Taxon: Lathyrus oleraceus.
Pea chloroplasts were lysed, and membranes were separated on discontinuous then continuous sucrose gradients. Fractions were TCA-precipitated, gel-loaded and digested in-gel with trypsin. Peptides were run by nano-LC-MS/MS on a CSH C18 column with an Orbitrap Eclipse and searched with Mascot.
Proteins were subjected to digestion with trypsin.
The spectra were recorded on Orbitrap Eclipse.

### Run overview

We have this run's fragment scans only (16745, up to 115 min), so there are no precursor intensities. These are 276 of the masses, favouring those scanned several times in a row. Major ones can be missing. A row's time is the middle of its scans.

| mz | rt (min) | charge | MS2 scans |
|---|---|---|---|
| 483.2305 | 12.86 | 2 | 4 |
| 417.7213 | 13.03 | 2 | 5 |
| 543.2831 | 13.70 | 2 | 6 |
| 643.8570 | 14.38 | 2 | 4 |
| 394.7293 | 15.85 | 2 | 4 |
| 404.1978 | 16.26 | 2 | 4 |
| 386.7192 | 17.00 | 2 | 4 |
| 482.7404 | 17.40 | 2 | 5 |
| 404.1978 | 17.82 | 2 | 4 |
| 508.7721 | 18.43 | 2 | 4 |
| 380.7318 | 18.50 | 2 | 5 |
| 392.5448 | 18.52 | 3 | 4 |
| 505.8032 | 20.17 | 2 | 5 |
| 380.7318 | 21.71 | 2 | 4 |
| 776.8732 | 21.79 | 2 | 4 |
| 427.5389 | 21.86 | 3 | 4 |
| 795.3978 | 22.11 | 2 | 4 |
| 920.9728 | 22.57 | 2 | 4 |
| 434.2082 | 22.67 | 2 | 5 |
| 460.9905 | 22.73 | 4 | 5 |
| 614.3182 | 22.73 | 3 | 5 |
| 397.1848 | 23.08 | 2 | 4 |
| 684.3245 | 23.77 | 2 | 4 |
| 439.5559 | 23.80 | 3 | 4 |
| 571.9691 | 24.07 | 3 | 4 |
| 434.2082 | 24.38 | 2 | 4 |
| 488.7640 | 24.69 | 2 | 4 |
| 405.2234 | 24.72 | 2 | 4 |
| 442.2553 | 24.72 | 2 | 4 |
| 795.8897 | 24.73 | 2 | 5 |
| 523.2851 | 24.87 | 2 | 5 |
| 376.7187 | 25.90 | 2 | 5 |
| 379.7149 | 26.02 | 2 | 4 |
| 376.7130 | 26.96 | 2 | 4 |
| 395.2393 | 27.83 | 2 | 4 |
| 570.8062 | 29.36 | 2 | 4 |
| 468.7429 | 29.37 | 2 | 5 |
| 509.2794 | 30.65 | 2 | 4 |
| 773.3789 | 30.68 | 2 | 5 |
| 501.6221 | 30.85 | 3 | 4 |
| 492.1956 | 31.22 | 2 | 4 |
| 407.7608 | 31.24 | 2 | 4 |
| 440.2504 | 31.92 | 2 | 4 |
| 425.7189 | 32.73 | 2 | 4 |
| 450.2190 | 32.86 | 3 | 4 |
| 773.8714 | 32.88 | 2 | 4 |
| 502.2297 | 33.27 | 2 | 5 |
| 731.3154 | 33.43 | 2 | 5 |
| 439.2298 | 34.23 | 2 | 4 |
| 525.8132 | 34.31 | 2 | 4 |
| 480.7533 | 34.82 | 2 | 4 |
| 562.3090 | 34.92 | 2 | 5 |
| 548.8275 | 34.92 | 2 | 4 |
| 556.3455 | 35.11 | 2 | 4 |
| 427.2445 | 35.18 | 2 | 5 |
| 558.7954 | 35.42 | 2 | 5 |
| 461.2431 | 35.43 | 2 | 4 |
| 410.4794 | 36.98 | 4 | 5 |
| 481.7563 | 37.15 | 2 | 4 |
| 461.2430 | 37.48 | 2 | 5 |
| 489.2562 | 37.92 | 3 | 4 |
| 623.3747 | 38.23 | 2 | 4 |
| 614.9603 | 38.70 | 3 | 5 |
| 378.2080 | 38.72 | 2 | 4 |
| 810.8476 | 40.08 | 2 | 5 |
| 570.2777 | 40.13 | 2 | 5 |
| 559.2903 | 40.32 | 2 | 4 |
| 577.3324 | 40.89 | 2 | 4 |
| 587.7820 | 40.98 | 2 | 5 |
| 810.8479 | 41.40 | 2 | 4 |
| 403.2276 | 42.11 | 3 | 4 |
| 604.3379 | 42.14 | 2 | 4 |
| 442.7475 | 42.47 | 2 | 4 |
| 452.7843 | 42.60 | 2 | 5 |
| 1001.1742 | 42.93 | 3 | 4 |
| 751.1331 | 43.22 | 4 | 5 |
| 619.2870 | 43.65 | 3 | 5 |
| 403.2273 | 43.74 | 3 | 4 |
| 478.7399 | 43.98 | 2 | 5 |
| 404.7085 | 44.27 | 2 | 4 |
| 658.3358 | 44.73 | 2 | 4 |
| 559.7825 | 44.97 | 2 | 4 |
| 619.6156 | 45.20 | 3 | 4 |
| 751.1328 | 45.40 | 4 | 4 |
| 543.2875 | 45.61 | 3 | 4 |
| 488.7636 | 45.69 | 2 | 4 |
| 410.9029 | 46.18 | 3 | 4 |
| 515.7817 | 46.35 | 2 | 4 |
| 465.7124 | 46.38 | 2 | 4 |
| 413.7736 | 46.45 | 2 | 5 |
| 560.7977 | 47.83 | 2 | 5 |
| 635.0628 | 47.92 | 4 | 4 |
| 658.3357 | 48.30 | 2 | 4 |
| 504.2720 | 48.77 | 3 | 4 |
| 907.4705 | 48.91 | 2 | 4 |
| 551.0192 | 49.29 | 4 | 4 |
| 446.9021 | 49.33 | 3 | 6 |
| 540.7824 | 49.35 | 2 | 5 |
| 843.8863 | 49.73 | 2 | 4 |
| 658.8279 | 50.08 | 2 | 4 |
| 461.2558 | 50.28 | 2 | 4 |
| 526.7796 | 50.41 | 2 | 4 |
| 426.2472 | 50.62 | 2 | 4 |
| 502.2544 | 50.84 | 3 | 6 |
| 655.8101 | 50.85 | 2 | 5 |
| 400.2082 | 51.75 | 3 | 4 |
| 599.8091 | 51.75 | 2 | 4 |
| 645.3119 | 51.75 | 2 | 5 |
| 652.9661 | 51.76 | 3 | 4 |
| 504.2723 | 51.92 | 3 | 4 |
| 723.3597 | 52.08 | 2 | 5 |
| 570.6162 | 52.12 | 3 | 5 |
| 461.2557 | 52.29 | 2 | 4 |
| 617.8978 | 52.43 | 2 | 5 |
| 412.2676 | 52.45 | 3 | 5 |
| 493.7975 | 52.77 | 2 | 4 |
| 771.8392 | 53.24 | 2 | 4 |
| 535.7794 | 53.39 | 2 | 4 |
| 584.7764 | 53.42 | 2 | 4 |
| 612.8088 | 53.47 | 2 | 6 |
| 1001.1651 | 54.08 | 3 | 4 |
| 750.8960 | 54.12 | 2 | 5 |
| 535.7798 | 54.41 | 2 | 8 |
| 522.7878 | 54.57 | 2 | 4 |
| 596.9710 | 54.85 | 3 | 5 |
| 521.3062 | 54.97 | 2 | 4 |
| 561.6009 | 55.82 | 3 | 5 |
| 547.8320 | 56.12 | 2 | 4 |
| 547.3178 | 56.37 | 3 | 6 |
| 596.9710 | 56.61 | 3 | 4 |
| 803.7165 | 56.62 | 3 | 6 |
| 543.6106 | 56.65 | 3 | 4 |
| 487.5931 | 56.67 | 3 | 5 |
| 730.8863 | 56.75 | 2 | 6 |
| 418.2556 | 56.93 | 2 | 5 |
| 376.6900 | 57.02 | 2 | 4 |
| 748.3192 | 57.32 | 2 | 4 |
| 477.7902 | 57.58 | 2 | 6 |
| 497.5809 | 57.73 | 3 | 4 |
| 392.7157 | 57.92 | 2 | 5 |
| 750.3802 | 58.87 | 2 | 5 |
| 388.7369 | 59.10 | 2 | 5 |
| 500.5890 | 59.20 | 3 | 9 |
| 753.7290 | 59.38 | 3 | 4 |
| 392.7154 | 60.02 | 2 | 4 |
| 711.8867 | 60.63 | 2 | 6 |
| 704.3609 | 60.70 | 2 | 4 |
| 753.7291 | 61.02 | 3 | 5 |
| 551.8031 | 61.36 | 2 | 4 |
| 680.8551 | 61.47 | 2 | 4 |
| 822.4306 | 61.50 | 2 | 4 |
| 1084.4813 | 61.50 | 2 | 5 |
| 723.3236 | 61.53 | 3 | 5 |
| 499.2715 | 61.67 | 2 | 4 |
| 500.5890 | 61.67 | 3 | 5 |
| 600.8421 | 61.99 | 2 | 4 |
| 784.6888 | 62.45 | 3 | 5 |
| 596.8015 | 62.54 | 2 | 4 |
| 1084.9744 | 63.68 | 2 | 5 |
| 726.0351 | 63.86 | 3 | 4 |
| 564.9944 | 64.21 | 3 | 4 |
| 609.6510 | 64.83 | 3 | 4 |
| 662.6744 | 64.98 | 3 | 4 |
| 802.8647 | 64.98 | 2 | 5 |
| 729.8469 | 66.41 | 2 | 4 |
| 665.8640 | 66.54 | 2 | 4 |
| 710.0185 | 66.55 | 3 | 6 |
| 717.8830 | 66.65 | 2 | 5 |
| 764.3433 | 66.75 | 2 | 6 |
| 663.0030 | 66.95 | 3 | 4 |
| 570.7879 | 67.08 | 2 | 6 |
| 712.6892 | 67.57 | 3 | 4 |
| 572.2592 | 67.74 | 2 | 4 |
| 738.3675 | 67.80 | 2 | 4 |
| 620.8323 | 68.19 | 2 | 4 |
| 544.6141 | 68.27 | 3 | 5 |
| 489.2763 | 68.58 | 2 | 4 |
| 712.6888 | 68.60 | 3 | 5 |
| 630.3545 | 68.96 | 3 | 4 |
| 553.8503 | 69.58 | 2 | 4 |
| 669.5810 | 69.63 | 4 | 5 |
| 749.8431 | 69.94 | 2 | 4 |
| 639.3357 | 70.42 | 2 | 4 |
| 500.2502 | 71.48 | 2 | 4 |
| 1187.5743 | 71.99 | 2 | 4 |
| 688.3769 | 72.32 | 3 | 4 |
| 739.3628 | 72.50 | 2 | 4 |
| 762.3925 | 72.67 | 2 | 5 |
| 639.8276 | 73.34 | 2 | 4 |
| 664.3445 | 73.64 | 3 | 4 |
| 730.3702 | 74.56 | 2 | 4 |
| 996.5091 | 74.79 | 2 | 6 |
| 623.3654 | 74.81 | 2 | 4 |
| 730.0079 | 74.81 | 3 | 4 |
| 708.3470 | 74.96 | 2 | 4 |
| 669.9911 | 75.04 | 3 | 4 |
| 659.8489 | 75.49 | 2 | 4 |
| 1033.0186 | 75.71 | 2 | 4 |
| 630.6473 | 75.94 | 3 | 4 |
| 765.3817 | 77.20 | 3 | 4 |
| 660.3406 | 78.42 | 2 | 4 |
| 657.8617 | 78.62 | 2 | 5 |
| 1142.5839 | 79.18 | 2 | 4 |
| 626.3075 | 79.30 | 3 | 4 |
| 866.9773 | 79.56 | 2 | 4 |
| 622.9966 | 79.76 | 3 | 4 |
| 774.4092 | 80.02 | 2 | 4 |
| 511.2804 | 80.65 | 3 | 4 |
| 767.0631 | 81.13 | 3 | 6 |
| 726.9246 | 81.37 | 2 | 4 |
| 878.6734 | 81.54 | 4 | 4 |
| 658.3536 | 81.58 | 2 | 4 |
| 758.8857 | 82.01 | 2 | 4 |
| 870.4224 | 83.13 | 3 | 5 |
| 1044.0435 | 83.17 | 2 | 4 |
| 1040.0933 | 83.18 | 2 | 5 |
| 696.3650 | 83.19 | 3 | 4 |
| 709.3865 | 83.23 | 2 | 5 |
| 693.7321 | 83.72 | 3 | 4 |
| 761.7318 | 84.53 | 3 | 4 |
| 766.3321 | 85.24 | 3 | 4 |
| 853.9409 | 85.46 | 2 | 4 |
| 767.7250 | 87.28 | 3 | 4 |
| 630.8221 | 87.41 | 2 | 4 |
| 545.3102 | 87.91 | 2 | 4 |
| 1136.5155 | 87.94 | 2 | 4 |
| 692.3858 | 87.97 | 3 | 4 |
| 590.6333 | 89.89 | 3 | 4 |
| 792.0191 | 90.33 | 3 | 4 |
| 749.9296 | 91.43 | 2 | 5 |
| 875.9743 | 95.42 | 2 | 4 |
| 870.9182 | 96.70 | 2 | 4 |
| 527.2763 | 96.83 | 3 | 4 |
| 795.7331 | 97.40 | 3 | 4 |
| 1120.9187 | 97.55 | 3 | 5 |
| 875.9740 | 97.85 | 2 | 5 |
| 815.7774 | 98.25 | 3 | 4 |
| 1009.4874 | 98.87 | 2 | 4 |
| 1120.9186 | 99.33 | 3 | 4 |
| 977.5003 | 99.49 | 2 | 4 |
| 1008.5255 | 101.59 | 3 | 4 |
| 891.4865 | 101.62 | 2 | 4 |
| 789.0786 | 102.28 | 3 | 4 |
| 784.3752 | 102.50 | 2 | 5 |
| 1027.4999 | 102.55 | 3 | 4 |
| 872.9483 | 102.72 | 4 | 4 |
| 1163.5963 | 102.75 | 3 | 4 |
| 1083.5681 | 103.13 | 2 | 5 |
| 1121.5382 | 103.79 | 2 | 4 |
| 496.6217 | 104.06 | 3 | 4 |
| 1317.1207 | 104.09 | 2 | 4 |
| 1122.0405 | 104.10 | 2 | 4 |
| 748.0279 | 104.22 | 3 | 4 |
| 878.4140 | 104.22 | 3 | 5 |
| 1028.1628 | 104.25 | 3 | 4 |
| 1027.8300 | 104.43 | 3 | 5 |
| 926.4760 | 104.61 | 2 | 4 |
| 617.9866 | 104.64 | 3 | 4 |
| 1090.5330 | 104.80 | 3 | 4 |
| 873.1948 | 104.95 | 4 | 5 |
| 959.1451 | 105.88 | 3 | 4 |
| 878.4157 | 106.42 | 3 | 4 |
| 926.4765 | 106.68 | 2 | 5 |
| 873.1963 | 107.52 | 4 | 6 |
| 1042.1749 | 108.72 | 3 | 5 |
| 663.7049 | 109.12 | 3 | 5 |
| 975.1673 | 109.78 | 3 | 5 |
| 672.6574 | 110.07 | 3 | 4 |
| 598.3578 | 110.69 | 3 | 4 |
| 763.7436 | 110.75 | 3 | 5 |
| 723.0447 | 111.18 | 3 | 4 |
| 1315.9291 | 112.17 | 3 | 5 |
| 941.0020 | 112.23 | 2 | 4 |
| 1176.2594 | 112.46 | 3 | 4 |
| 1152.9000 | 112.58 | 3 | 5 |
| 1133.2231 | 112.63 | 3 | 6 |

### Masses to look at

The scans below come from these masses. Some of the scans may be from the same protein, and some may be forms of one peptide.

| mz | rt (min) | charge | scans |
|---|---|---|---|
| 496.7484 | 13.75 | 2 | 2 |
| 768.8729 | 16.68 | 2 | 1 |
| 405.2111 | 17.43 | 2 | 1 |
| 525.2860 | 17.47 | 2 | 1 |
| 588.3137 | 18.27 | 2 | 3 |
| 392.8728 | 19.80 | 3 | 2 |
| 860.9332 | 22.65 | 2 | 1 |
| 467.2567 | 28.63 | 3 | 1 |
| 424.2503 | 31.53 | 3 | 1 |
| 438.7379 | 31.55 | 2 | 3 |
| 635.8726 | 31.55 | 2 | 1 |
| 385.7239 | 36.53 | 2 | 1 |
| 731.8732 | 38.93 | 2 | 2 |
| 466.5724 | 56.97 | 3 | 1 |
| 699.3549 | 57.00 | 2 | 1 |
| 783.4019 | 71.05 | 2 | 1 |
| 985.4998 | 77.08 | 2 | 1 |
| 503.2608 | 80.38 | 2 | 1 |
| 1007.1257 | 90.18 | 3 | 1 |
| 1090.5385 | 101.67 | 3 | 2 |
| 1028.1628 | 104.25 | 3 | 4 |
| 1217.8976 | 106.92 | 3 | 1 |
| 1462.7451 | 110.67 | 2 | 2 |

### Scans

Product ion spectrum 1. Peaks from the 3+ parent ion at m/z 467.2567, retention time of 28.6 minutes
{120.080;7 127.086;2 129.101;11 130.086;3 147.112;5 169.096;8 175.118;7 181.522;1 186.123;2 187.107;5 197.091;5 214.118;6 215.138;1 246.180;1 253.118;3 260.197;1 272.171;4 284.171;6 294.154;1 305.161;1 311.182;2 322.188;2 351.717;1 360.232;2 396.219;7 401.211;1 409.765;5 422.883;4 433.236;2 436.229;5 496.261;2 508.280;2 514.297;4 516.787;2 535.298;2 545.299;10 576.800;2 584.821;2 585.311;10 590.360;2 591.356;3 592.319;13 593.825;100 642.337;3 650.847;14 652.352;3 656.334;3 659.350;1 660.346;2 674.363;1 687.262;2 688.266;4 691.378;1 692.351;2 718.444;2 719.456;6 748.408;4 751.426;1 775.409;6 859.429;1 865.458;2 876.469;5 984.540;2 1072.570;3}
Candidate: VNPGRQGVGVNFR - very high, 99%
Annotation:
175.118 → y1
322.188 → y2
436.229 → y3
535.298 → y4
592.319 → y5
748.408 → y7
876.469 → y8
516.787 → y9++
545.299 → y10++
593.825 → y11++
396.219 → y11+++
650.847 → y12++
214.118 → b2
652.352 → b6
865.458 → b9
433.236 → b9++
305.161 → y2-NH3
674.363 → y6-NH3
1072.570 → y10-NH3
585.311 → y11-NH3++
642.337 → y12-NH3++
197.091 → b2-NH3
692.351 → b7-NH3
186.123 → a2
311.182 → internal-PGR
496.261 → internal-PGRQG
120.080 → imm F

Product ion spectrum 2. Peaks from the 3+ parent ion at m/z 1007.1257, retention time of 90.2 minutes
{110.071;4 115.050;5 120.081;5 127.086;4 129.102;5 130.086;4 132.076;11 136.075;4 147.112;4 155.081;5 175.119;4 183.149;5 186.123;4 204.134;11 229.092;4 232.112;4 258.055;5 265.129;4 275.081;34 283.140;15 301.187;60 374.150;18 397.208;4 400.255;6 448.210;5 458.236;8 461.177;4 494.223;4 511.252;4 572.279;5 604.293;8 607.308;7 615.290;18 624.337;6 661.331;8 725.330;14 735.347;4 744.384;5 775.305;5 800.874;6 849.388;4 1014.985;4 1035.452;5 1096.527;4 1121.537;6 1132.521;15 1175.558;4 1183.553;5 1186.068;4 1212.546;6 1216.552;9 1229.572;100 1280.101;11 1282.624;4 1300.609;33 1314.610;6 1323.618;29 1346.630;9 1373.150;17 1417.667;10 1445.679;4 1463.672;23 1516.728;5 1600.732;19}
Candidate: NC[+57.0215]VSTSENVSDLIHYAPPWNYNPEGR - very high, 99%
Annotation:
175.119 → y1
458.236 → y4
572.279 → y5
735.347 → y6
849.388 → y7
1132.521 → y9
1229.572 → y10
615.290 → y10++
1300.609 → y11
1463.672 → y12
1600.732 → y13
800.874 → y13++
1014.985 → y17++
1121.537 → y19++
1186.068 → y20++
1280.101 → y22++
1323.618 → y23++
1373.150 → y24++
275.081 → b2
374.150 → b3
461.177 → b4
1212.546 → y10-NH3
1314.610 → y23-H2O++
258.055 → b2-NH3
110.071 → imm H
136.075 → imm Y

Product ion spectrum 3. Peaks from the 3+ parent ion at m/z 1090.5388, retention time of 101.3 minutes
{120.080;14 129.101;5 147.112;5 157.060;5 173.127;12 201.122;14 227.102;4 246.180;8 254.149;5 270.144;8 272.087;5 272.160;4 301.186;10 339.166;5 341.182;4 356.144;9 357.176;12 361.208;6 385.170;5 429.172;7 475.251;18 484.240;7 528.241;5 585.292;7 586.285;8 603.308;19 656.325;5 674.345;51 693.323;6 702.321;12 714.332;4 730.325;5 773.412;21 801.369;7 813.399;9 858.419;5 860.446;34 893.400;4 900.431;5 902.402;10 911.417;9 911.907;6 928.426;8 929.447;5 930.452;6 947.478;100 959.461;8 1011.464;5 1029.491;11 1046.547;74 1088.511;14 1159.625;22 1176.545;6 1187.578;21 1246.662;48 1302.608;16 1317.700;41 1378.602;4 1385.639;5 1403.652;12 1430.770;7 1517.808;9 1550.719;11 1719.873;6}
Candidate: unassigned

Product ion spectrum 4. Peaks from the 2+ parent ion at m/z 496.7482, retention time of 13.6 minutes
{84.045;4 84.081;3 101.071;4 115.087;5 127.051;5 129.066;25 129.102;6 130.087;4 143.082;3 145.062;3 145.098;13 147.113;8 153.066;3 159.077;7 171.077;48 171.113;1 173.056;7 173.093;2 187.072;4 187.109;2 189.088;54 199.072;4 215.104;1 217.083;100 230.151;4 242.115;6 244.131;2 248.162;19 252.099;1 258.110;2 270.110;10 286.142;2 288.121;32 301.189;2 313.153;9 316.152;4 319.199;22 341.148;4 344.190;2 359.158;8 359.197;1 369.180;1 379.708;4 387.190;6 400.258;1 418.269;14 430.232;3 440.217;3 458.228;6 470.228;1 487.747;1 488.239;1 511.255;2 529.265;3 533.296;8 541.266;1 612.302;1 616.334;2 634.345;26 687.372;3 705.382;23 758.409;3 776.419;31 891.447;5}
Candidate: TDAATDVATK - very high, 99%
Annotation:
147.113 → y1
248.162 → y2
319.199 → y3
418.269 → y4
533.296 → y5
634.345 → y6
705.382 → y7
776.419 → y8
891.447 → y9
217.083 → b2
288.121 → b3
359.158 → b4
129.102 → y1-H2O
130.087 → y1-NH3
230.151 → y2-H2O
301.189 → y3-H2O
400.258 → y4-H2O
616.334 → y6-H2O
687.372 → y7-H2O
344.190 → y7-H2O++
758.409 → y8-H2O
379.708 → y8-H2O++
199.072 → b2-H2O
270.110 → b3-H2O
341.148 → b4-H2O
189.088 → a2
487.747 → parent-H2O++
488.239 → parent-NH3++
115.087 → internal-AA-CO
143.082 → internal-AA
145.098 → internal-AT-CO
159.077 → internal-DA-CO
171.113 → internal-VA
173.093 → internal-AT
187.072 → internal-DA
187.109 → internal-DV-CO
215.104 → internal-DV
244.131 → internal-AAT
258.110 → internal-DAA
286.142 → internal-DVA
316.152 → internal-TDV
387.190 → internal-ATDV
84.081 → imm K-NH3

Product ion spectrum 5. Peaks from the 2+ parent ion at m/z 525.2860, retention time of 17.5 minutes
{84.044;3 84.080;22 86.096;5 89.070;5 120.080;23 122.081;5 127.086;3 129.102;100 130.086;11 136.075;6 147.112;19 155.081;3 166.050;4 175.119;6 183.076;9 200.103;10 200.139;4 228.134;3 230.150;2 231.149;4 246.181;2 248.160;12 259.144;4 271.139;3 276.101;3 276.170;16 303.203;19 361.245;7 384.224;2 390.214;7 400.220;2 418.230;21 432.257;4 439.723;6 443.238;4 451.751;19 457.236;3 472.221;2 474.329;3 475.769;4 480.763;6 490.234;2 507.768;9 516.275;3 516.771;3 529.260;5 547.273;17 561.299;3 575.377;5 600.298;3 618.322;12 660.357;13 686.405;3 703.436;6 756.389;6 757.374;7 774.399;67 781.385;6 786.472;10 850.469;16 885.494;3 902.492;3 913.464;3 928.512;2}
Candidate: AQM[+15.9949]QTIITK - very high, 99%
Annotation:
147.112 → y1
248.160 → y2
361.245 → y3
474.329 → y4
575.377 → y5
703.436 → y6
850.469 → y7
200.103 → b2
129.102 → y1-H2O
130.086 → y1-NH3
230.150 → y2-H2O
686.405 → y6-NH3
786.472 → y7-CH4SO
480.763 → y8-H2O++
183.076 → b2-NH3
516.771 → parent-NH3++
490.234 → internal-M[+15.9949]QTI
84.044 → imm Q-NH3
84.080 → imm K-NH3
86.096 → imm L/I

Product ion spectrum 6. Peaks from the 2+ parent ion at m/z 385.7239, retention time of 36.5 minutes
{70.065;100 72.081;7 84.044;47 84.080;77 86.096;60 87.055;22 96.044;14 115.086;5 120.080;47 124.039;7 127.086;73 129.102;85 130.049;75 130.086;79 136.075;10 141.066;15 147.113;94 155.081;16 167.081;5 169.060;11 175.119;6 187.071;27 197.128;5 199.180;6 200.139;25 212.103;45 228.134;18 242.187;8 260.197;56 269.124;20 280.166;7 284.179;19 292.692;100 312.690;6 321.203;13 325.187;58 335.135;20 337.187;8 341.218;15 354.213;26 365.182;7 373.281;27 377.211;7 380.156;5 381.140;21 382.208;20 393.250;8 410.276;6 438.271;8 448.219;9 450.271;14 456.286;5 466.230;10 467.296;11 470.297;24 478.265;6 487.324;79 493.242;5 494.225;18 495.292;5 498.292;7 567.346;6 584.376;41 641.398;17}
Candidate: EGPNLLK - very high, 99%
Annotation:
147.113 → y1
260.197 → y2
373.281 → y3
487.324 → y4
584.376 → y5
292.692 → y5++
641.398 → y6
321.203 → y6++
187.071 → b2
129.102 → y1-H2O
130.086 → y1-NH3
242.187 → y2-H2O
470.297 → y4-NH3
567.346 → y5-NH3
284.179 → y5-NH3++
312.690 → y6-NH3++
169.060 → b2-H2O
380.156 → b4-H2O
381.140 → b4-NH3
493.242 → b5-H2O
494.225 → b5-NH3
377.211 → parent-NH3++
127.086 → internal-GP-CO
155.081 → internal-GP
200.139 → internal-NL-CO
212.103 → internal-PN
228.134 → internal-NL
269.124 → internal-GPN
325.187 → internal-PNL
341.218 → internal-NLL
382.208 → internal-GPNL
438.271 → internal-PNLL
70.065 → imm P
84.044 → imm E-H2O
84.080 → imm K-NH3
86.096 → imm L/I
87.055 → imm N

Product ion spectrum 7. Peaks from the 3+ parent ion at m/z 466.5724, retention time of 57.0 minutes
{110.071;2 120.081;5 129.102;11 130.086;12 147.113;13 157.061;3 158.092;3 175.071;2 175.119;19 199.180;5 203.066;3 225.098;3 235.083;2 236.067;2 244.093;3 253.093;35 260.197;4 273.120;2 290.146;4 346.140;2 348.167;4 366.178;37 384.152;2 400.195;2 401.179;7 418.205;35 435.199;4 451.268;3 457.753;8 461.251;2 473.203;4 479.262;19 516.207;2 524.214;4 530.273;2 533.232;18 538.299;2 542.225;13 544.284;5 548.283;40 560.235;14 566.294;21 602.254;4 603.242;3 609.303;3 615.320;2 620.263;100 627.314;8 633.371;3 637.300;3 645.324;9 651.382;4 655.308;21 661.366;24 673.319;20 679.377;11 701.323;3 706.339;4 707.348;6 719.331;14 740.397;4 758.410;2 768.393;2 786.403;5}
Candidate: DHLLSLVSDQDR - very high, 99%
Annotation:
175.119 → y1
290.146 → y2
418.205 → y3
533.232 → y4
620.263 → y5
719.331 → y6
253.093 → b2
366.178 → b3
479.262 → b4
566.294 → b5
679.377 → b6
158.092 → y1-NH3
273.120 → y2-NH3
400.195 → y3-H2O
401.179 → y3-NH3
516.207 → y4-NH3
602.254 → y5-H2O
603.242 → y5-NH3
701.323 → y6-H2O
235.083 → b2-H2O
348.167 → b3-H2O
461.251 → b4-H2O
548.283 → b5-H2O
661.366 → b6-H2O
225.098 → a2
451.268 → a4
538.299 → a5
651.382 → a6
175.071 → internal-SD-CO
203.066 → internal-SD
244.093 → internal-DQ
110.071 → imm H

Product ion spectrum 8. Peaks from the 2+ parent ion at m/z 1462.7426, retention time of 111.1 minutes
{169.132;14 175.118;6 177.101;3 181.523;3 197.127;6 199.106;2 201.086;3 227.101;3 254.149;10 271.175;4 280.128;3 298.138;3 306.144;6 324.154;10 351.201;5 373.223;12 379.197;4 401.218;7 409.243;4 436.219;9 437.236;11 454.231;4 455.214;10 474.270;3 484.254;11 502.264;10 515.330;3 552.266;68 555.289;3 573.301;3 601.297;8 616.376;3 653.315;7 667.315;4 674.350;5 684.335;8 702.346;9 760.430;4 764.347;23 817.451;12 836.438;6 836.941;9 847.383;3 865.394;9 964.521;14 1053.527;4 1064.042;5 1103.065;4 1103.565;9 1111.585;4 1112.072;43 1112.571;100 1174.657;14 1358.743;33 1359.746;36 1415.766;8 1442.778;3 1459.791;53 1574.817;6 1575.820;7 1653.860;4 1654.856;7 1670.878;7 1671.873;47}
Candidate: EAPVGFTPPELDPN[+0.9840]TPSPIFGGSTGGLLR - very high, 99%
Annotation:
175.118 → y1
515.330 → y5
616.376 → y6
760.430 → y8
817.451 → y9
964.521 → y10
1174.657 → y12
1358.743 → y14
1459.791 → y15
1574.817 → y16
1671.873 → y17
836.438 → y17++
1112.072 → y22++
201.086 → b2
298.138 → b3
454.231 → b5
601.297 → b6
702.346 → b7
271.175 → y2-NH3
1653.860 → y17-H2O
1654.856 → y17-NH3
1103.065 → y22-H2O++
280.128 → b3-H2O
379.197 → b4-H2O
436.219 → b5-H2O
684.335 → b7-H2O
573.301 → a6
674.350 → a7
169.132 → internal-PV-CO
197.127 → internal-PV
199.106 → internal-TP
227.101 → internal-PE
254.149 → internal-PVG
306.144 → internal-GFT
324.154 → internal-PPE
401.218 → internal-PVGF
437.236 → internal-PPEL
455.214 → internal-PELD
502.264 → internal-PVGFT
552.266 → internal-PPELD
836.941 → y17++ 13C
1103.565 → y22-H2O++ 13C
1112.571 → y22++ 13C
1359.746 → y14 13C
1575.820 → y16 13C

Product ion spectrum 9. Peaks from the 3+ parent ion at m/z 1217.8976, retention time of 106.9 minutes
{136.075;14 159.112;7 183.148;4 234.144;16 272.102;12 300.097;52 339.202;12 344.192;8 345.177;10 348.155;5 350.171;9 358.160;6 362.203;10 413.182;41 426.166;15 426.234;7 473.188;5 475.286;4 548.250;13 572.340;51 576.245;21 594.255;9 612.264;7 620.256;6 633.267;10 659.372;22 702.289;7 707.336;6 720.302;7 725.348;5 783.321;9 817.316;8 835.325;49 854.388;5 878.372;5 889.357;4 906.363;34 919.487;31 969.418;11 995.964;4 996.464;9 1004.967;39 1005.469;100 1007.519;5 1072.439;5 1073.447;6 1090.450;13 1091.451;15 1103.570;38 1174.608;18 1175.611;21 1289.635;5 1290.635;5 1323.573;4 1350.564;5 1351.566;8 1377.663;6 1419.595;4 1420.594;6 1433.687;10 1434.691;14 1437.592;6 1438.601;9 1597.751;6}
Candidate: SVYFDLEDIGNTTGQWDLYGSDAPSPYSPLQSK picked at isotope +1 - high, 85%; alternatively something unlisted - very low, 15%
Annotation:
234.144 → y2
362.203 → y3
475.286 → y4
572.340 → y5
659.372 → y6
919.487 → y8
1103.570 → y10
1174.608 → y11
1289.635 → y12
1433.687 → y14
350.171 → b3
612.264 → b5
725.348 → b6
854.388 → b7
969.418 → b8
344.192 → y3-H2O
345.177 → y3-NH3
594.255 → b5-H2O
707.336 → b6-H2O
159.112 → a2
339.202 → internal-PLQ
348.155 → internal-SPY
358.160 → internal-DLE
426.166 → internal-YFD
426.234 → internal-SPLQ
473.188 → internal-DLED
136.075 → imm Y
1175.611 → y11 13C
1290.635 → y12 13C
1434.691 → y14 13C

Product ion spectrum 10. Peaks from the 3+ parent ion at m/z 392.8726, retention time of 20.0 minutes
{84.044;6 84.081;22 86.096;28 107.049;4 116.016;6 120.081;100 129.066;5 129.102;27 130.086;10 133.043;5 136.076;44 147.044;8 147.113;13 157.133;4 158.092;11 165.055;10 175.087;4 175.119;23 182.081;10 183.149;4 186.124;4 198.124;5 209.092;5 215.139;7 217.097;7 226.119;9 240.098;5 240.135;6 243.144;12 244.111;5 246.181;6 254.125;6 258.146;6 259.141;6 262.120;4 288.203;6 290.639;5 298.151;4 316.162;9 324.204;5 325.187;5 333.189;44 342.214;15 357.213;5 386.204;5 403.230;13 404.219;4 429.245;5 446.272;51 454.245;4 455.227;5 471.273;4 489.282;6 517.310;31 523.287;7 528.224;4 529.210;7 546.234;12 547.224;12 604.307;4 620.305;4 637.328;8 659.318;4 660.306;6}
Candidate: KEQ[+0.9840]C[+57.0215]LALGTR - very low, 30%; alternatively something unlisted - moderate, 70%
Annotation:
175.119 → y1
333.189 → y3
446.272 → y4
517.310 → y5
258.146 → b2
547.224 → b4
660.306 → b5
158.092 → y1-NH3
259.141 → y2-NH3
316.162 → y3-NH3
429.245 → y4-NH3
240.135 → b2-H2O
529.210 → b4-H2O
84.044 → imm E-H2O
84.081 → imm K-NH3
86.096 → imm L/I
133.043 → imm C(cam)

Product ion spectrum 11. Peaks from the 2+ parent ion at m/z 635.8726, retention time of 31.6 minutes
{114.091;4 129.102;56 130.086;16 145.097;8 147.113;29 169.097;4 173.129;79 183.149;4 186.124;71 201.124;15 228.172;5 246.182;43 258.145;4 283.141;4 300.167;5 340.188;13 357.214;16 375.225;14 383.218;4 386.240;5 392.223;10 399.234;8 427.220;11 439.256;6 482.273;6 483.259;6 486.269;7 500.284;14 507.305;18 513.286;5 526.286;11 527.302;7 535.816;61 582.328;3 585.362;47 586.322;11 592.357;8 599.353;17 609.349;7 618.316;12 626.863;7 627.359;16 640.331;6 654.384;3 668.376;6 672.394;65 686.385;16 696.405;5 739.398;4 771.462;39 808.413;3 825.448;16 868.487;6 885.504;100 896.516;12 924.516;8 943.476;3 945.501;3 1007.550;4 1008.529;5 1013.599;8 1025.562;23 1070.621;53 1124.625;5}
Candidate: SIGKNVSPIEVK - very high, 99%
Annotation:
147.113 → y1
246.182 → y2
375.225 → y3
585.362 → y5
672.394 → y6
771.462 → y7
885.504 → y8
1013.599 → y9
507.305 → y9++
1070.621 → y10
535.816 → y10++
592.357 → y11++
201.124 → b2
258.145 → b3
386.240 → b4
500.284 → b5
599.353 → b6
686.385 → b7
392.223 → b8++
896.516 → b9
1025.562 → b10
513.286 → b10++
1124.625 → b11
129.102 → y1-H2O
130.086 → y1-NH3
228.172 → y2-H2O
357.214 → y3-H2O
654.384 → y6-H2O
868.487 → y8-NH3
527.302 → y10-NH3++
482.273 → b5-H2O
483.259 → b5-NH3
582.328 → b6-NH3
668.376 → b7-H2O
383.218 → b8-H2O++
1007.550 → b10-H2O
1008.529 → b10-NH3
173.129 → a2
626.863 → parent-H2O++
627.359 → parent-NH3++
186.124 → internal-GK
300.167 → internal-GKN
340.188 → internal-PIE
399.234 → internal-GKNV
427.220 → internal-SPIE
439.256 → internal-PIEV

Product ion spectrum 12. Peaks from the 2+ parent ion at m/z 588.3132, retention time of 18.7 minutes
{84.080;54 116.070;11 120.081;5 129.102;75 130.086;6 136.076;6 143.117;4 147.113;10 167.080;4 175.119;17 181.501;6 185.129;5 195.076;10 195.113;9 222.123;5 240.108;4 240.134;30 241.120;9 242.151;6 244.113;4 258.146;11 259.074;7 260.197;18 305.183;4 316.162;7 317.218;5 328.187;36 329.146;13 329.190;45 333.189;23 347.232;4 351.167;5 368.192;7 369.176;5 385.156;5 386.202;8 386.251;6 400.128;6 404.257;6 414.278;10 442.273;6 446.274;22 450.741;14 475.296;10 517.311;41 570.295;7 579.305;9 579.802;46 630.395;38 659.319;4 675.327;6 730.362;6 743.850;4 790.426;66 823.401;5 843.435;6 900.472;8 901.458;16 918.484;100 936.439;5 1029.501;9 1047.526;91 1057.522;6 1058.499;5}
Candidate: KEQC[+57.0215]LALGTR - very high, 99%
Annotation:
175.119 → y1
333.189 → y3
446.274 → y4
517.311 → y5
630.395 → y6
790.426 → y7
918.484 → y8
1047.526 → y9
258.146 → b2
386.202 → b3
659.319 → b5
730.362 → b6
843.435 → b7
316.162 → y3-NH3
901.458 → y8-NH3
240.134 → b2-H2O
241.120 → b2-NH3
368.192 → b3-H2O
369.176 → b3-NH3
579.305 → parent-H2O++
579.802 → parent-NH3++
185.129 → internal-LA
242.151 → internal-ALG
84.080 → imm K-NH3

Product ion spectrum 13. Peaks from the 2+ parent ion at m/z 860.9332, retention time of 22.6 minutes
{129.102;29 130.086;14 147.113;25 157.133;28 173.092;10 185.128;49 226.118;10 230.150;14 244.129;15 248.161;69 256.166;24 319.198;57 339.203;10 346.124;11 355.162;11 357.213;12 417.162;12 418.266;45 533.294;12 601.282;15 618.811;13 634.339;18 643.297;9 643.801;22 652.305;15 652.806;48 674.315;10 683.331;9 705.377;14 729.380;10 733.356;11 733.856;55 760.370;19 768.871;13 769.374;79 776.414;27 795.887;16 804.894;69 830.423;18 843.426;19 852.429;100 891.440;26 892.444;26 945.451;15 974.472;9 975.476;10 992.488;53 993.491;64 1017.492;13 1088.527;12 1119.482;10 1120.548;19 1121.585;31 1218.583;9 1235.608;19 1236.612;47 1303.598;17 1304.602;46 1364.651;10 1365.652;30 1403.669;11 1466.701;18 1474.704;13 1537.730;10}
Compared with scan 4, this peptide measures about 728.37 Da heavier. The peaks in common include that scan's y2, y3, y4, y5, y6, y7, y8 and y9. Shifted by that mass: scan 4's b2 to 945.451 (b9 here).
Candidate: IAATEDKTDAATDVATK - very high, 99%
Annotation:
147.113 → y1
248.161 → y2
319.198 → y3
418.266 → y4
533.294 → y5
634.339 → y6
705.377 → y7
776.414 → y8
891.440 → y9
992.488 → y10
1235.608 → y12
1364.651 → y13
733.356 → y14++
768.871 → y15++
185.128 → b2
256.166 → b3
357.213 → b4
601.282 → b6
729.380 → b7
830.423 → b8
945.451 → b9
1303.598 → b13
652.305 → b13++
129.102 → y1-H2O
130.086 → y1-NH3
230.150 → y2-H2O
974.472 → y10-H2O
1218.583 → y12-NH3
674.315 → y13-NH3++
339.203 → b4-H2O
643.297 → b13-H2O++
157.133 → a2
173.092 → internal-AT
244.129 → internal-DK
346.124 → internal-TED
417.162 → internal-ATED
892.444 → y9 13C
975.476 → y10-H2O 13C
993.491 → y10 13C

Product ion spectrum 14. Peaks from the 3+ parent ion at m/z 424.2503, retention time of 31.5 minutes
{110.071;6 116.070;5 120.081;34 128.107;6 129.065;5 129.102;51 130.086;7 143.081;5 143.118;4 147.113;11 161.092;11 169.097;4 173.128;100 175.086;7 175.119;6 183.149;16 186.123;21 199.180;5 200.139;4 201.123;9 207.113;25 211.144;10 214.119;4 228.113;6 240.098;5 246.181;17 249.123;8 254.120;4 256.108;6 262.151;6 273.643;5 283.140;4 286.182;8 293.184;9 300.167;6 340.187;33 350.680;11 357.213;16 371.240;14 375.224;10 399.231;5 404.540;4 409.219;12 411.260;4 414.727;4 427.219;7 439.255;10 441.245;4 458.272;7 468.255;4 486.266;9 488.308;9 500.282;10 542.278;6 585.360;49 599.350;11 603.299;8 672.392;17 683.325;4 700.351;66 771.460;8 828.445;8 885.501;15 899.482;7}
The same neutral mass as scan 11, at another charge and at about the same time. Recurring here: scan 11's b6, y1, y2, y3, y5, y6, y7 and y8.
Candidate: SIGKNVSPIEVK - very high, 99%
Annotation:
147.113 → y1
246.181 → y2
375.224 → y3
488.308 → y4
585.360 → y5
293.184 → y5++
672.392 → y6
771.460 → y7
885.501 → y8
201.123 → b2
500.282 → b5
599.350 → b6
129.102 → y1-H2O
130.086 → y1-NH3
357.213 → y3-H2O
173.128 → a2
300.167 → internal-GKN
340.187 → internal-PIE
427.219 → internal-SPIE
439.255 → internal-PIEV

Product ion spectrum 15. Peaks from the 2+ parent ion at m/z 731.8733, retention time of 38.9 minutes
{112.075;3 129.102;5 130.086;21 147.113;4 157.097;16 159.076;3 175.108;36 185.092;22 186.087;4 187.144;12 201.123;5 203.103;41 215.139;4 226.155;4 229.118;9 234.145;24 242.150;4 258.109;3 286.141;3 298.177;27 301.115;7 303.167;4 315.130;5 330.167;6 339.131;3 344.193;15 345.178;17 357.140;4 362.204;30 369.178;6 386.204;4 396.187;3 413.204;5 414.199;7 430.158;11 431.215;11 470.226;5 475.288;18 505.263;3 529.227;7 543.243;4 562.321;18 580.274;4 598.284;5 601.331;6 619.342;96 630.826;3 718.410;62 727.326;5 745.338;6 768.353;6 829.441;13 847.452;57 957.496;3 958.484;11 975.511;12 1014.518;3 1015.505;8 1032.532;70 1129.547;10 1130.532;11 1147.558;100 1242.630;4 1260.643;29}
Candidate: TTIDGQEVGSIQSK - very high, 99%
Annotation:
147.113 → y1
234.145 → y2
362.204 → y3
475.288 → y4
562.321 → y5
619.342 → y6
718.410 → y7
847.452 → y8
975.511 → y9
1032.532 → y10
1147.558 → y11
1260.643 → y12
630.826 → y12++
203.103 → b2
431.215 → b4
745.338 → b7
129.102 → y1-H2O
130.086 → y1-NH3
344.193 → y3-H2O
345.178 → y3-NH3
601.331 → y6-H2O
829.441 → y8-H2O
957.496 → y9-H2O
958.484 → y9-NH3
1014.518 → y10-H2O
1015.505 → y10-NH3
1129.547 → y11-H2O
1130.532 → y11-NH3
1242.630 → y12-H2O
185.092 → b2-H2O
298.177 → b3-H2O
413.204 → b4-H2O
470.226 → b5-H2O
598.284 → b6-H2O
727.326 → b7-H2O
175.108 → a2
157.097 → internal-VG
186.087 → internal-GQ
187.144 → internal-TI-CO
201.123 → internal-SI
215.139 → internal-TI
229.118 → internal-ID
242.150 → internal-IQ
258.109 → internal-QE
286.141 → internal-IDG
301.115 → internal-DGQ
315.130 → internal-GQE
330.167 → internal-TID
386.204 → internal-GSIQ
414.199 → internal-IDGQ
430.158 → internal-DGQE

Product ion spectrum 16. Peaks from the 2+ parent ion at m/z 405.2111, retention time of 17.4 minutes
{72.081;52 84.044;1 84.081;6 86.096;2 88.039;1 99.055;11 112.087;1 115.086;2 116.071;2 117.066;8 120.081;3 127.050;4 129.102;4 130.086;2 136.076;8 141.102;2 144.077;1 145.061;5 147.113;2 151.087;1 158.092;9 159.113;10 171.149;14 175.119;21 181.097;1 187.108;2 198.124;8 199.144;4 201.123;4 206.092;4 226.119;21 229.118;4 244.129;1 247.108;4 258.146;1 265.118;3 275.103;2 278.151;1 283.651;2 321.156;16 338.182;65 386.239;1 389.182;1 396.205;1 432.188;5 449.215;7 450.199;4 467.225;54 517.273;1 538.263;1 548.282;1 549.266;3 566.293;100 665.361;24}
Candidate: GSVVEYR - very high, 99%
Annotation:
175.119 → y1
338.182 → y2
467.225 → y3
566.293 → y4
283.651 → y4++
665.361 → y5
145.061 → b2
244.129 → b3
158.092 → y1-NH3
321.156 → y2-NH3
449.215 → y3-H2O
450.199 → y3-NH3
548.282 → y4-H2O
549.266 → y4-NH3
127.050 → b2-H2O
226.119 → b3-H2O
117.066 → a2
396.205 → parent-H2O++
159.113 → internal-SV-CO
171.149 → internal-VV-CO
187.108 → internal-SV
199.144 → internal-VV
201.123 → internal-VE-CO
229.118 → internal-VE
72.081 → imm V
84.044 → imm E-H2O
112.087 → imm R-NH3
136.076 → imm Y

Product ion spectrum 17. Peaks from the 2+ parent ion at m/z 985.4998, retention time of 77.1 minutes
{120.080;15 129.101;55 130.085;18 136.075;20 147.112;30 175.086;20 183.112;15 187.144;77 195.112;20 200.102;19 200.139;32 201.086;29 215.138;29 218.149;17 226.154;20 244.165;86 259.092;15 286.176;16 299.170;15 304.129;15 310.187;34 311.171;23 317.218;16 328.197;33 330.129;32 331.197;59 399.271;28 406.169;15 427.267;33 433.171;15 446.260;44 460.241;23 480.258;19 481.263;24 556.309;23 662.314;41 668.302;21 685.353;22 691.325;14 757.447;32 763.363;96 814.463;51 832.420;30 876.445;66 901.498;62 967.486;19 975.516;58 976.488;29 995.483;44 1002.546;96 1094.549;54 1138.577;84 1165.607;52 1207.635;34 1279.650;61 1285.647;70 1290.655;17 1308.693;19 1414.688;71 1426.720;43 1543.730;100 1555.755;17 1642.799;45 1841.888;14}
Candidate: KAQVEEFYVITW[+15.9949]ESPK - high, 90%
Annotation:
147.112 → y1
244.165 → y2
331.197 → y3
460.241 → y4
662.314 → y5
763.363 → y6
876.445 → y7
975.516 → y8
1138.577 → y9
1285.647 → y10
1414.688 → y11
1543.730 → y12
1642.799 → y13
1841.888 → y15
200.139 → b2
328.197 → b3
427.267 → b4
556.309 → b5
685.353 → b6
832.420 → b7
995.483 → b8
1094.549 → b9
1207.635 → b10
1308.693 → b11
129.101 → y1-H2O
130.085 → y1-NH3
226.154 → y2-H2O
183.112 → b2-NH3
310.187 → b3-H2O
311.171 → b3-NH3
399.271 → a4
967.486 → a8
976.488 → parent-H2O++
187.144 → internal-IT-CO
200.102 → internal-AQ
215.138 → internal-IT
259.092 → internal-EE
299.170 → internal-AQV
304.129 → internal-TW[+15.9949]
433.171 → internal-TW[+15.9949]E
120.080 → imm F
136.075 → imm Y

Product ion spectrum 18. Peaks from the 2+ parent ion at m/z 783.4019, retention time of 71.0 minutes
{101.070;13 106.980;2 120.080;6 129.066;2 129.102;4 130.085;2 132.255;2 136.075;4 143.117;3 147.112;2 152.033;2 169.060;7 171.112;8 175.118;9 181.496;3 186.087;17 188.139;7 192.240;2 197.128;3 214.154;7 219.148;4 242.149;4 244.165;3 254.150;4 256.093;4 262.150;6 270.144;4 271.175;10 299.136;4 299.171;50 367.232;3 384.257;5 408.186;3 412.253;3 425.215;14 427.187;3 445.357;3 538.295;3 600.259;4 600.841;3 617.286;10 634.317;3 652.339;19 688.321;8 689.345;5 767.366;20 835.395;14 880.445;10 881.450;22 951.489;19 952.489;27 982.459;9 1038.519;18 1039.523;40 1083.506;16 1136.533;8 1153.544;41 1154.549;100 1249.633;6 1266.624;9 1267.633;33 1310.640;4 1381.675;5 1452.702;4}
Candidate: VAQLDNREAM[+15.9949]FVR picked at isotope +1 - very low, 25%; alternatively something unlisted - moderate, 75%
Annotation:
175.118 → y1
1038.519 → y8
1153.544 → y9
1266.624 → y10
171.112 → b2
299.171 → b3
412.253 → b4
1136.533 → y9-NH3
689.345 → y11-NH3++
143.117 → a2
271.175 → a3
384.257 → a4
101.070 → imm Q
120.080 → imm F
1039.523 → y8 13C
1154.549 → y9 13C
1267.633 → y10 13C

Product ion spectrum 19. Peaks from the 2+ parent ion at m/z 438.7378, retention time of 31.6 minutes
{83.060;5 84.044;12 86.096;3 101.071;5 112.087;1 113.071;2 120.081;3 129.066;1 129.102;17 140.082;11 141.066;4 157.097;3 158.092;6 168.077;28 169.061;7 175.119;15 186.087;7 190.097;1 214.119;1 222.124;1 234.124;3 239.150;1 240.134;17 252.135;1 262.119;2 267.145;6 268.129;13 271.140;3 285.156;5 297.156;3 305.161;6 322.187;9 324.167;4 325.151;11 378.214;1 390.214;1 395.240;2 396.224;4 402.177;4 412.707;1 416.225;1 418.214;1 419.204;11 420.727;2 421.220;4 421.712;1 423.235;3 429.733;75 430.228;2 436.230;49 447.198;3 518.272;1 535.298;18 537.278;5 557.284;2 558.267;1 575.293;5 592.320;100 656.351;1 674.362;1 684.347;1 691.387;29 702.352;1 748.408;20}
Compared with scan 1, this peptide measures about 523.29 Da lighter. Shared peaks include that scan's y1, y2, y3, y4, y5 and y7.
Candidate: QGVGVNFR - very high, 99%
Annotation:
175.119 → y1
322.187 → y2
436.230 → y3
535.298 → y4
592.320 → y5
691.387 → y6
748.408 → y7
186.087 → b2
285.156 → b3
702.352 → b7
305.161 → y2-NH3
419.204 → y3-NH3
518.272 → y4-NH3
575.293 → y5-NH3
674.362 → y6-NH3
168.077 → b2-H2O
169.061 → b2-NH3
267.145 → b3-H2O
268.129 → b3-NH3
324.167 → b4-H2O
325.151 → b4-NH3
423.235 → b5-H2O
537.278 → b6-H2O
684.347 → b7-H2O
101.071 → a1
158.092 → a2
429.733 → parent-H2O++
430.228 → parent-NH3++
129.102 → internal-GV-CO
157.097 → internal-GV
214.119 → internal-VN
234.124 → internal-NF-CO
262.119 → internal-NF
271.140 → internal-GVN
84.044 → imm Q-NH3
112.087 → imm R-NH3
120.081 → imm F

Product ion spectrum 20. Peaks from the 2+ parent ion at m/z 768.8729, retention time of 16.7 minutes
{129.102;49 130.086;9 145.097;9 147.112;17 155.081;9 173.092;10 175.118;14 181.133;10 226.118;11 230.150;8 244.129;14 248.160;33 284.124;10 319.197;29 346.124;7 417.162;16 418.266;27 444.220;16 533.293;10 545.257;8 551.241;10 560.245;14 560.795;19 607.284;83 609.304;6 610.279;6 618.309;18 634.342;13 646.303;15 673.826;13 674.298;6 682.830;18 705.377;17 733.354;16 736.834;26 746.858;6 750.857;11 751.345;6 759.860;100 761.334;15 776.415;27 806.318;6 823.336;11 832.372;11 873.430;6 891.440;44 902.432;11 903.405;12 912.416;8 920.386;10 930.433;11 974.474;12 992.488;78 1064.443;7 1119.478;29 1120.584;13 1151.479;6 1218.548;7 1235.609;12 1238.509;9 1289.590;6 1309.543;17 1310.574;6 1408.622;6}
Relative to scan 13, this peptide measures about 184.12 Da lighter. Recurring here: that scan's y5, y6, y7, y8, y9, y10, y12 and y14++. Moved by the same mass: that scan's b4 to 173.092 (b2 here), b6 to 417.162 (b4 here), b7 to 545.257 (b5 here), b8 to 646.303 (b6 here), b9 to 761.334 (b7 here).
Candidate: ATEDKTDAATDVATK - very high, 99%
Annotation:
147.112 → y1
248.160 → y2
319.197 → y3
418.266 → y4
533.293 → y5
634.342 → y6
705.377 → y7
776.415 → y8
891.440 → y9
992.488 → y10
1120.584 → y11
560.795 → y11++
1235.609 → y12
618.309 → y12++
682.830 → y13++
733.354 → y14++
173.092 → b2
417.162 → b4
545.257 → b5
646.303 → b6
761.334 → b7
832.372 → b8
903.405 → b9
1119.478 → b11
560.245 → b11++
1218.548 → b12
1289.590 → b13
129.102 → y1-H2O
130.086 → y1-NH3
230.150 → y2-H2O
873.430 → y9-H2O
974.474 → y10-H2O
609.304 → y12-H2O++
673.826 → y13-H2O++
155.081 → b2-H2O
284.124 → b3-H2O
551.241 → b11-H2O++
145.097 → a2
759.860 → parent-H2O++
244.129 → internal-DK
346.124 → internal-TED

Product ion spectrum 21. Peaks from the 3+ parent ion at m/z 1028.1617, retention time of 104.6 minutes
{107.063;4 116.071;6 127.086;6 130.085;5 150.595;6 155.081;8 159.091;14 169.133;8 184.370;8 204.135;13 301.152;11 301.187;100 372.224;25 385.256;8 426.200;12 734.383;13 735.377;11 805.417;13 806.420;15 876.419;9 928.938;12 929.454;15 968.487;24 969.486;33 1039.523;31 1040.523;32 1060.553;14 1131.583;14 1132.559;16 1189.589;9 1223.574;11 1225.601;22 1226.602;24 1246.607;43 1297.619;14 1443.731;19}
Candidate: unassigned

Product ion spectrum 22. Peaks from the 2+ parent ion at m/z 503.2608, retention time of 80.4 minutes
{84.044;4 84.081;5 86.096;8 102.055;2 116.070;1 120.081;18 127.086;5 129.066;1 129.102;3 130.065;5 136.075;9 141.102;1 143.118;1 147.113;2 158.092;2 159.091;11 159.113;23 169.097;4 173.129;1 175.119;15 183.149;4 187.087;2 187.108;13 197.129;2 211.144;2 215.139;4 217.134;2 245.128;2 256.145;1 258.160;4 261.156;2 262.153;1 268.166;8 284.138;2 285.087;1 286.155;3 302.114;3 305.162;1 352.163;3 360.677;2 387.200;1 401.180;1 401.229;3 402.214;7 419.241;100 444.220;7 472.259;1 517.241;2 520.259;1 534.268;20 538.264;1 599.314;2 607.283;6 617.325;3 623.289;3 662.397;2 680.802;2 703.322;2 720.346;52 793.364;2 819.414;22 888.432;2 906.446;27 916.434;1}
Candidate: VSVWDPFR - very high, 99%
Annotation:
175.119 → y1
419.241 → y3
534.268 → y4
720.346 → y5
360.677 → y5++
819.414 → y6
906.446 → y7
187.108 → b2
472.259 → b4
158.092 → y1-NH3
305.162 → y2-NH3
401.229 → y3-H2O
402.214 → y3-NH3
517.241 → y4-NH3
703.322 → y5-NH3
352.163 → y5-NH3++
888.432 → y7-H2O
169.097 → b2-H2O
268.166 → b3-H2O
159.113 → a2
217.134 → internal-PF-CO
245.128 → internal-PF
258.160 → internal-VW-CO
286.155 → internal-VW
302.114 → internal-WD
401.180 → internal-VWD
120.081 → imm F
159.091 → imm W

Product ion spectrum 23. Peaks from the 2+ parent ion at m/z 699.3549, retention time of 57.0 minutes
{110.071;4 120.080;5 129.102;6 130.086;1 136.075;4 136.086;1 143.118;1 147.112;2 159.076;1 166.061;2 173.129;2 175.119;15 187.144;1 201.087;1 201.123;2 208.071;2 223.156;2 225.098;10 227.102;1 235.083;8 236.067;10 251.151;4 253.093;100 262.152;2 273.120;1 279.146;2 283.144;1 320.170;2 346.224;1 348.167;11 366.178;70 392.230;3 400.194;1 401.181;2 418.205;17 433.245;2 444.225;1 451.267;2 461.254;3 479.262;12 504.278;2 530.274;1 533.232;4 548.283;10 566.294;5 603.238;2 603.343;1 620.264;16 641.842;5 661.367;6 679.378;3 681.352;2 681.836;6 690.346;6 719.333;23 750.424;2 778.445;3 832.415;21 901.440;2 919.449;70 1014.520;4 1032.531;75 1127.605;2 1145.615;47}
Same neutral mass as scan 7, at another charge and at about the same time. Recurring here: scan 7's b4, b5, b6, y1, y3, y4, y5 and y6.
Candidate: DHLLSLVSDQDR - very high, 99%
Annotation:
175.119 → y1
418.205 → y3
533.232 → y4
620.264 → y5
719.333 → y6
832.415 → y7
919.449 → y8
1032.531 → y9
1145.615 → y10
641.842 → y11++
253.093 → b2
366.178 → b3
479.262 → b4
566.294 → b5
679.378 → b6
778.445 → b7
433.245 → b8++
273.120 → y2-NH3
400.194 → y3-H2O
401.181 → y3-NH3
603.238 → y5-NH3
901.440 → y8-H2O
1014.520 → y9-H2O
1127.605 → y10-H2O
235.083 → b2-H2O
348.167 → b3-H2O
461.254 → b4-H2O
548.283 → b5-H2O
661.367 → b6-H2O
225.098 → a2
451.267 → a4
690.346 → parent-H2O++
173.129 → internal-LS-CO
201.123 → internal-LS
223.156 → internal-HL-CO
251.151 → internal-HL
110.071 → imm H

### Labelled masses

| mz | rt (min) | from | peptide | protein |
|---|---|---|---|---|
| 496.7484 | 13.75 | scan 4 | TDAATDVATK | Photosystem I reaction center subunit II, chloroplastic (A0A9D4XR09) |
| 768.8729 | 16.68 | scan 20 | ATEDKTDAATDVATK | Photosystem I reaction center subunit II, chloroplastic (A0A9D4XR09) |
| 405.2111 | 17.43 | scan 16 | GSVVEYR | DUF1499 domain-containing protein (A0A9D4VWN0) |
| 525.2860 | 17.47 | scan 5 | AQM[+15.9949]QTIITK | Protein TAB2 chloroplastic (A0A9D4X182) |
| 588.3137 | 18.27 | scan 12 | KEQC[+57.0215]LALGTR | Photosystem I reaction center subunit II, chloroplastic (A0A9D4XR09) |
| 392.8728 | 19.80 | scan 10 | KEQ[+0.9840]C[+57.0215]LALGTR (only a guess) | Photosystem I reaction center subunit II, chloroplastic (A0A9D4XR09), if the peptide is right |
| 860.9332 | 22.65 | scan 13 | IAATEDKTDAATDVATK | Photosystem I reaction center subunit II, chloroplastic (A0A9D4XR09) |
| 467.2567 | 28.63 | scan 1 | VNPGRQGVGVNFR | Photosystem I reaction center subunit II, chloroplastic (A0A9D4XR09) |
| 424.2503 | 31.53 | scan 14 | SIGKNVSPIEVK | Photosystem I reaction center subunit II, chloroplastic (A0A9D4XR09) |
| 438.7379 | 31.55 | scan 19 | QGVGVNFR | Photosystem I reaction center subunit II, chloroplastic (A0A9D4XR09) |
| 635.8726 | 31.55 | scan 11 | SIGKNVSPIEVK | Photosystem I reaction center subunit II, chloroplastic (A0A9D4XR09) |
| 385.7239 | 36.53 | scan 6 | EGPNLLK | Photosystem I reaction center subunit II, chloroplastic (A0A9D4XR09) |
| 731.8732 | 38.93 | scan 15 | TTIDGQEVGSIQSK | Chalcone isomerase domain-containing protein (A0A9D4XV48) |
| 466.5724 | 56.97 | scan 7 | DHLLSLVSDQDR | Plastid-lipid-associated protein 11 (A0A9D4Y424) |
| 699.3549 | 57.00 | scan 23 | DHLLSLVSDQDR | Plastid-lipid-associated protein 11 (A0A9D4Y424) |
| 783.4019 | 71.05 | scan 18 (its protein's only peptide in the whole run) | VAQLDNREAM[+15.9949]FVR picked at isotope +1 (only a guess) | Uncharacterized protein (A0A9D4VMN7), if the peptide is right (rests on one peptide) |
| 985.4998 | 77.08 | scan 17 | KAQVEEFYVITW[+15.9949]ESPK | Photosystem I reaction center subunit II, chloroplastic (A0A9D4XR09) |
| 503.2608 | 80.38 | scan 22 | VSVWDPFR | Tyrosine/serine/threonine protein phosphatase (A0A9D4XCS0) |
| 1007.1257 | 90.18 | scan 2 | NC[+57.0215]VSTSENVSDLIHYAPPWNYNPEGR | DUF1499 domain-containing protein (A0A9D4VWN0) |
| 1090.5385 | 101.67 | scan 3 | unlabelled | - |
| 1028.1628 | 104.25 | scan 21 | unlabelled | - |
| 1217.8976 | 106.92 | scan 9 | SVYFDLEDIGNTTGQWDLYGSDAPSPYSPLQSK picked at isotope +1 | Photosystem I reaction center subunit VI (A0A9D4X5D8) |
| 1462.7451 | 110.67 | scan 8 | EAPVGFTPPELDPN[+0.9840]TPSPIFGGSTGGLLR | Photosystem I reaction center subunit II, chloroplastic (A0A9D4XR09) |

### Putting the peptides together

- Scans 1, 4, 6, 8, 11, 12, 13, 14, 17, 19 and 20: 10 peptides of Photosystem I reaction center subunit II, chloroplastic (KIW84_046436, A0A9D4XR09). These scans cover residues 43-104, 120-126, 130-139 and 173-197 of its 220 residues. Scan 10 may belong here too.
- Scans 2 and 16: 2 peptides of DUF1499 domain-containing protein (KIW84_076473, A0A9D4VWN0). These scans cover residues 95-120 and 181-187 of its 222 residues.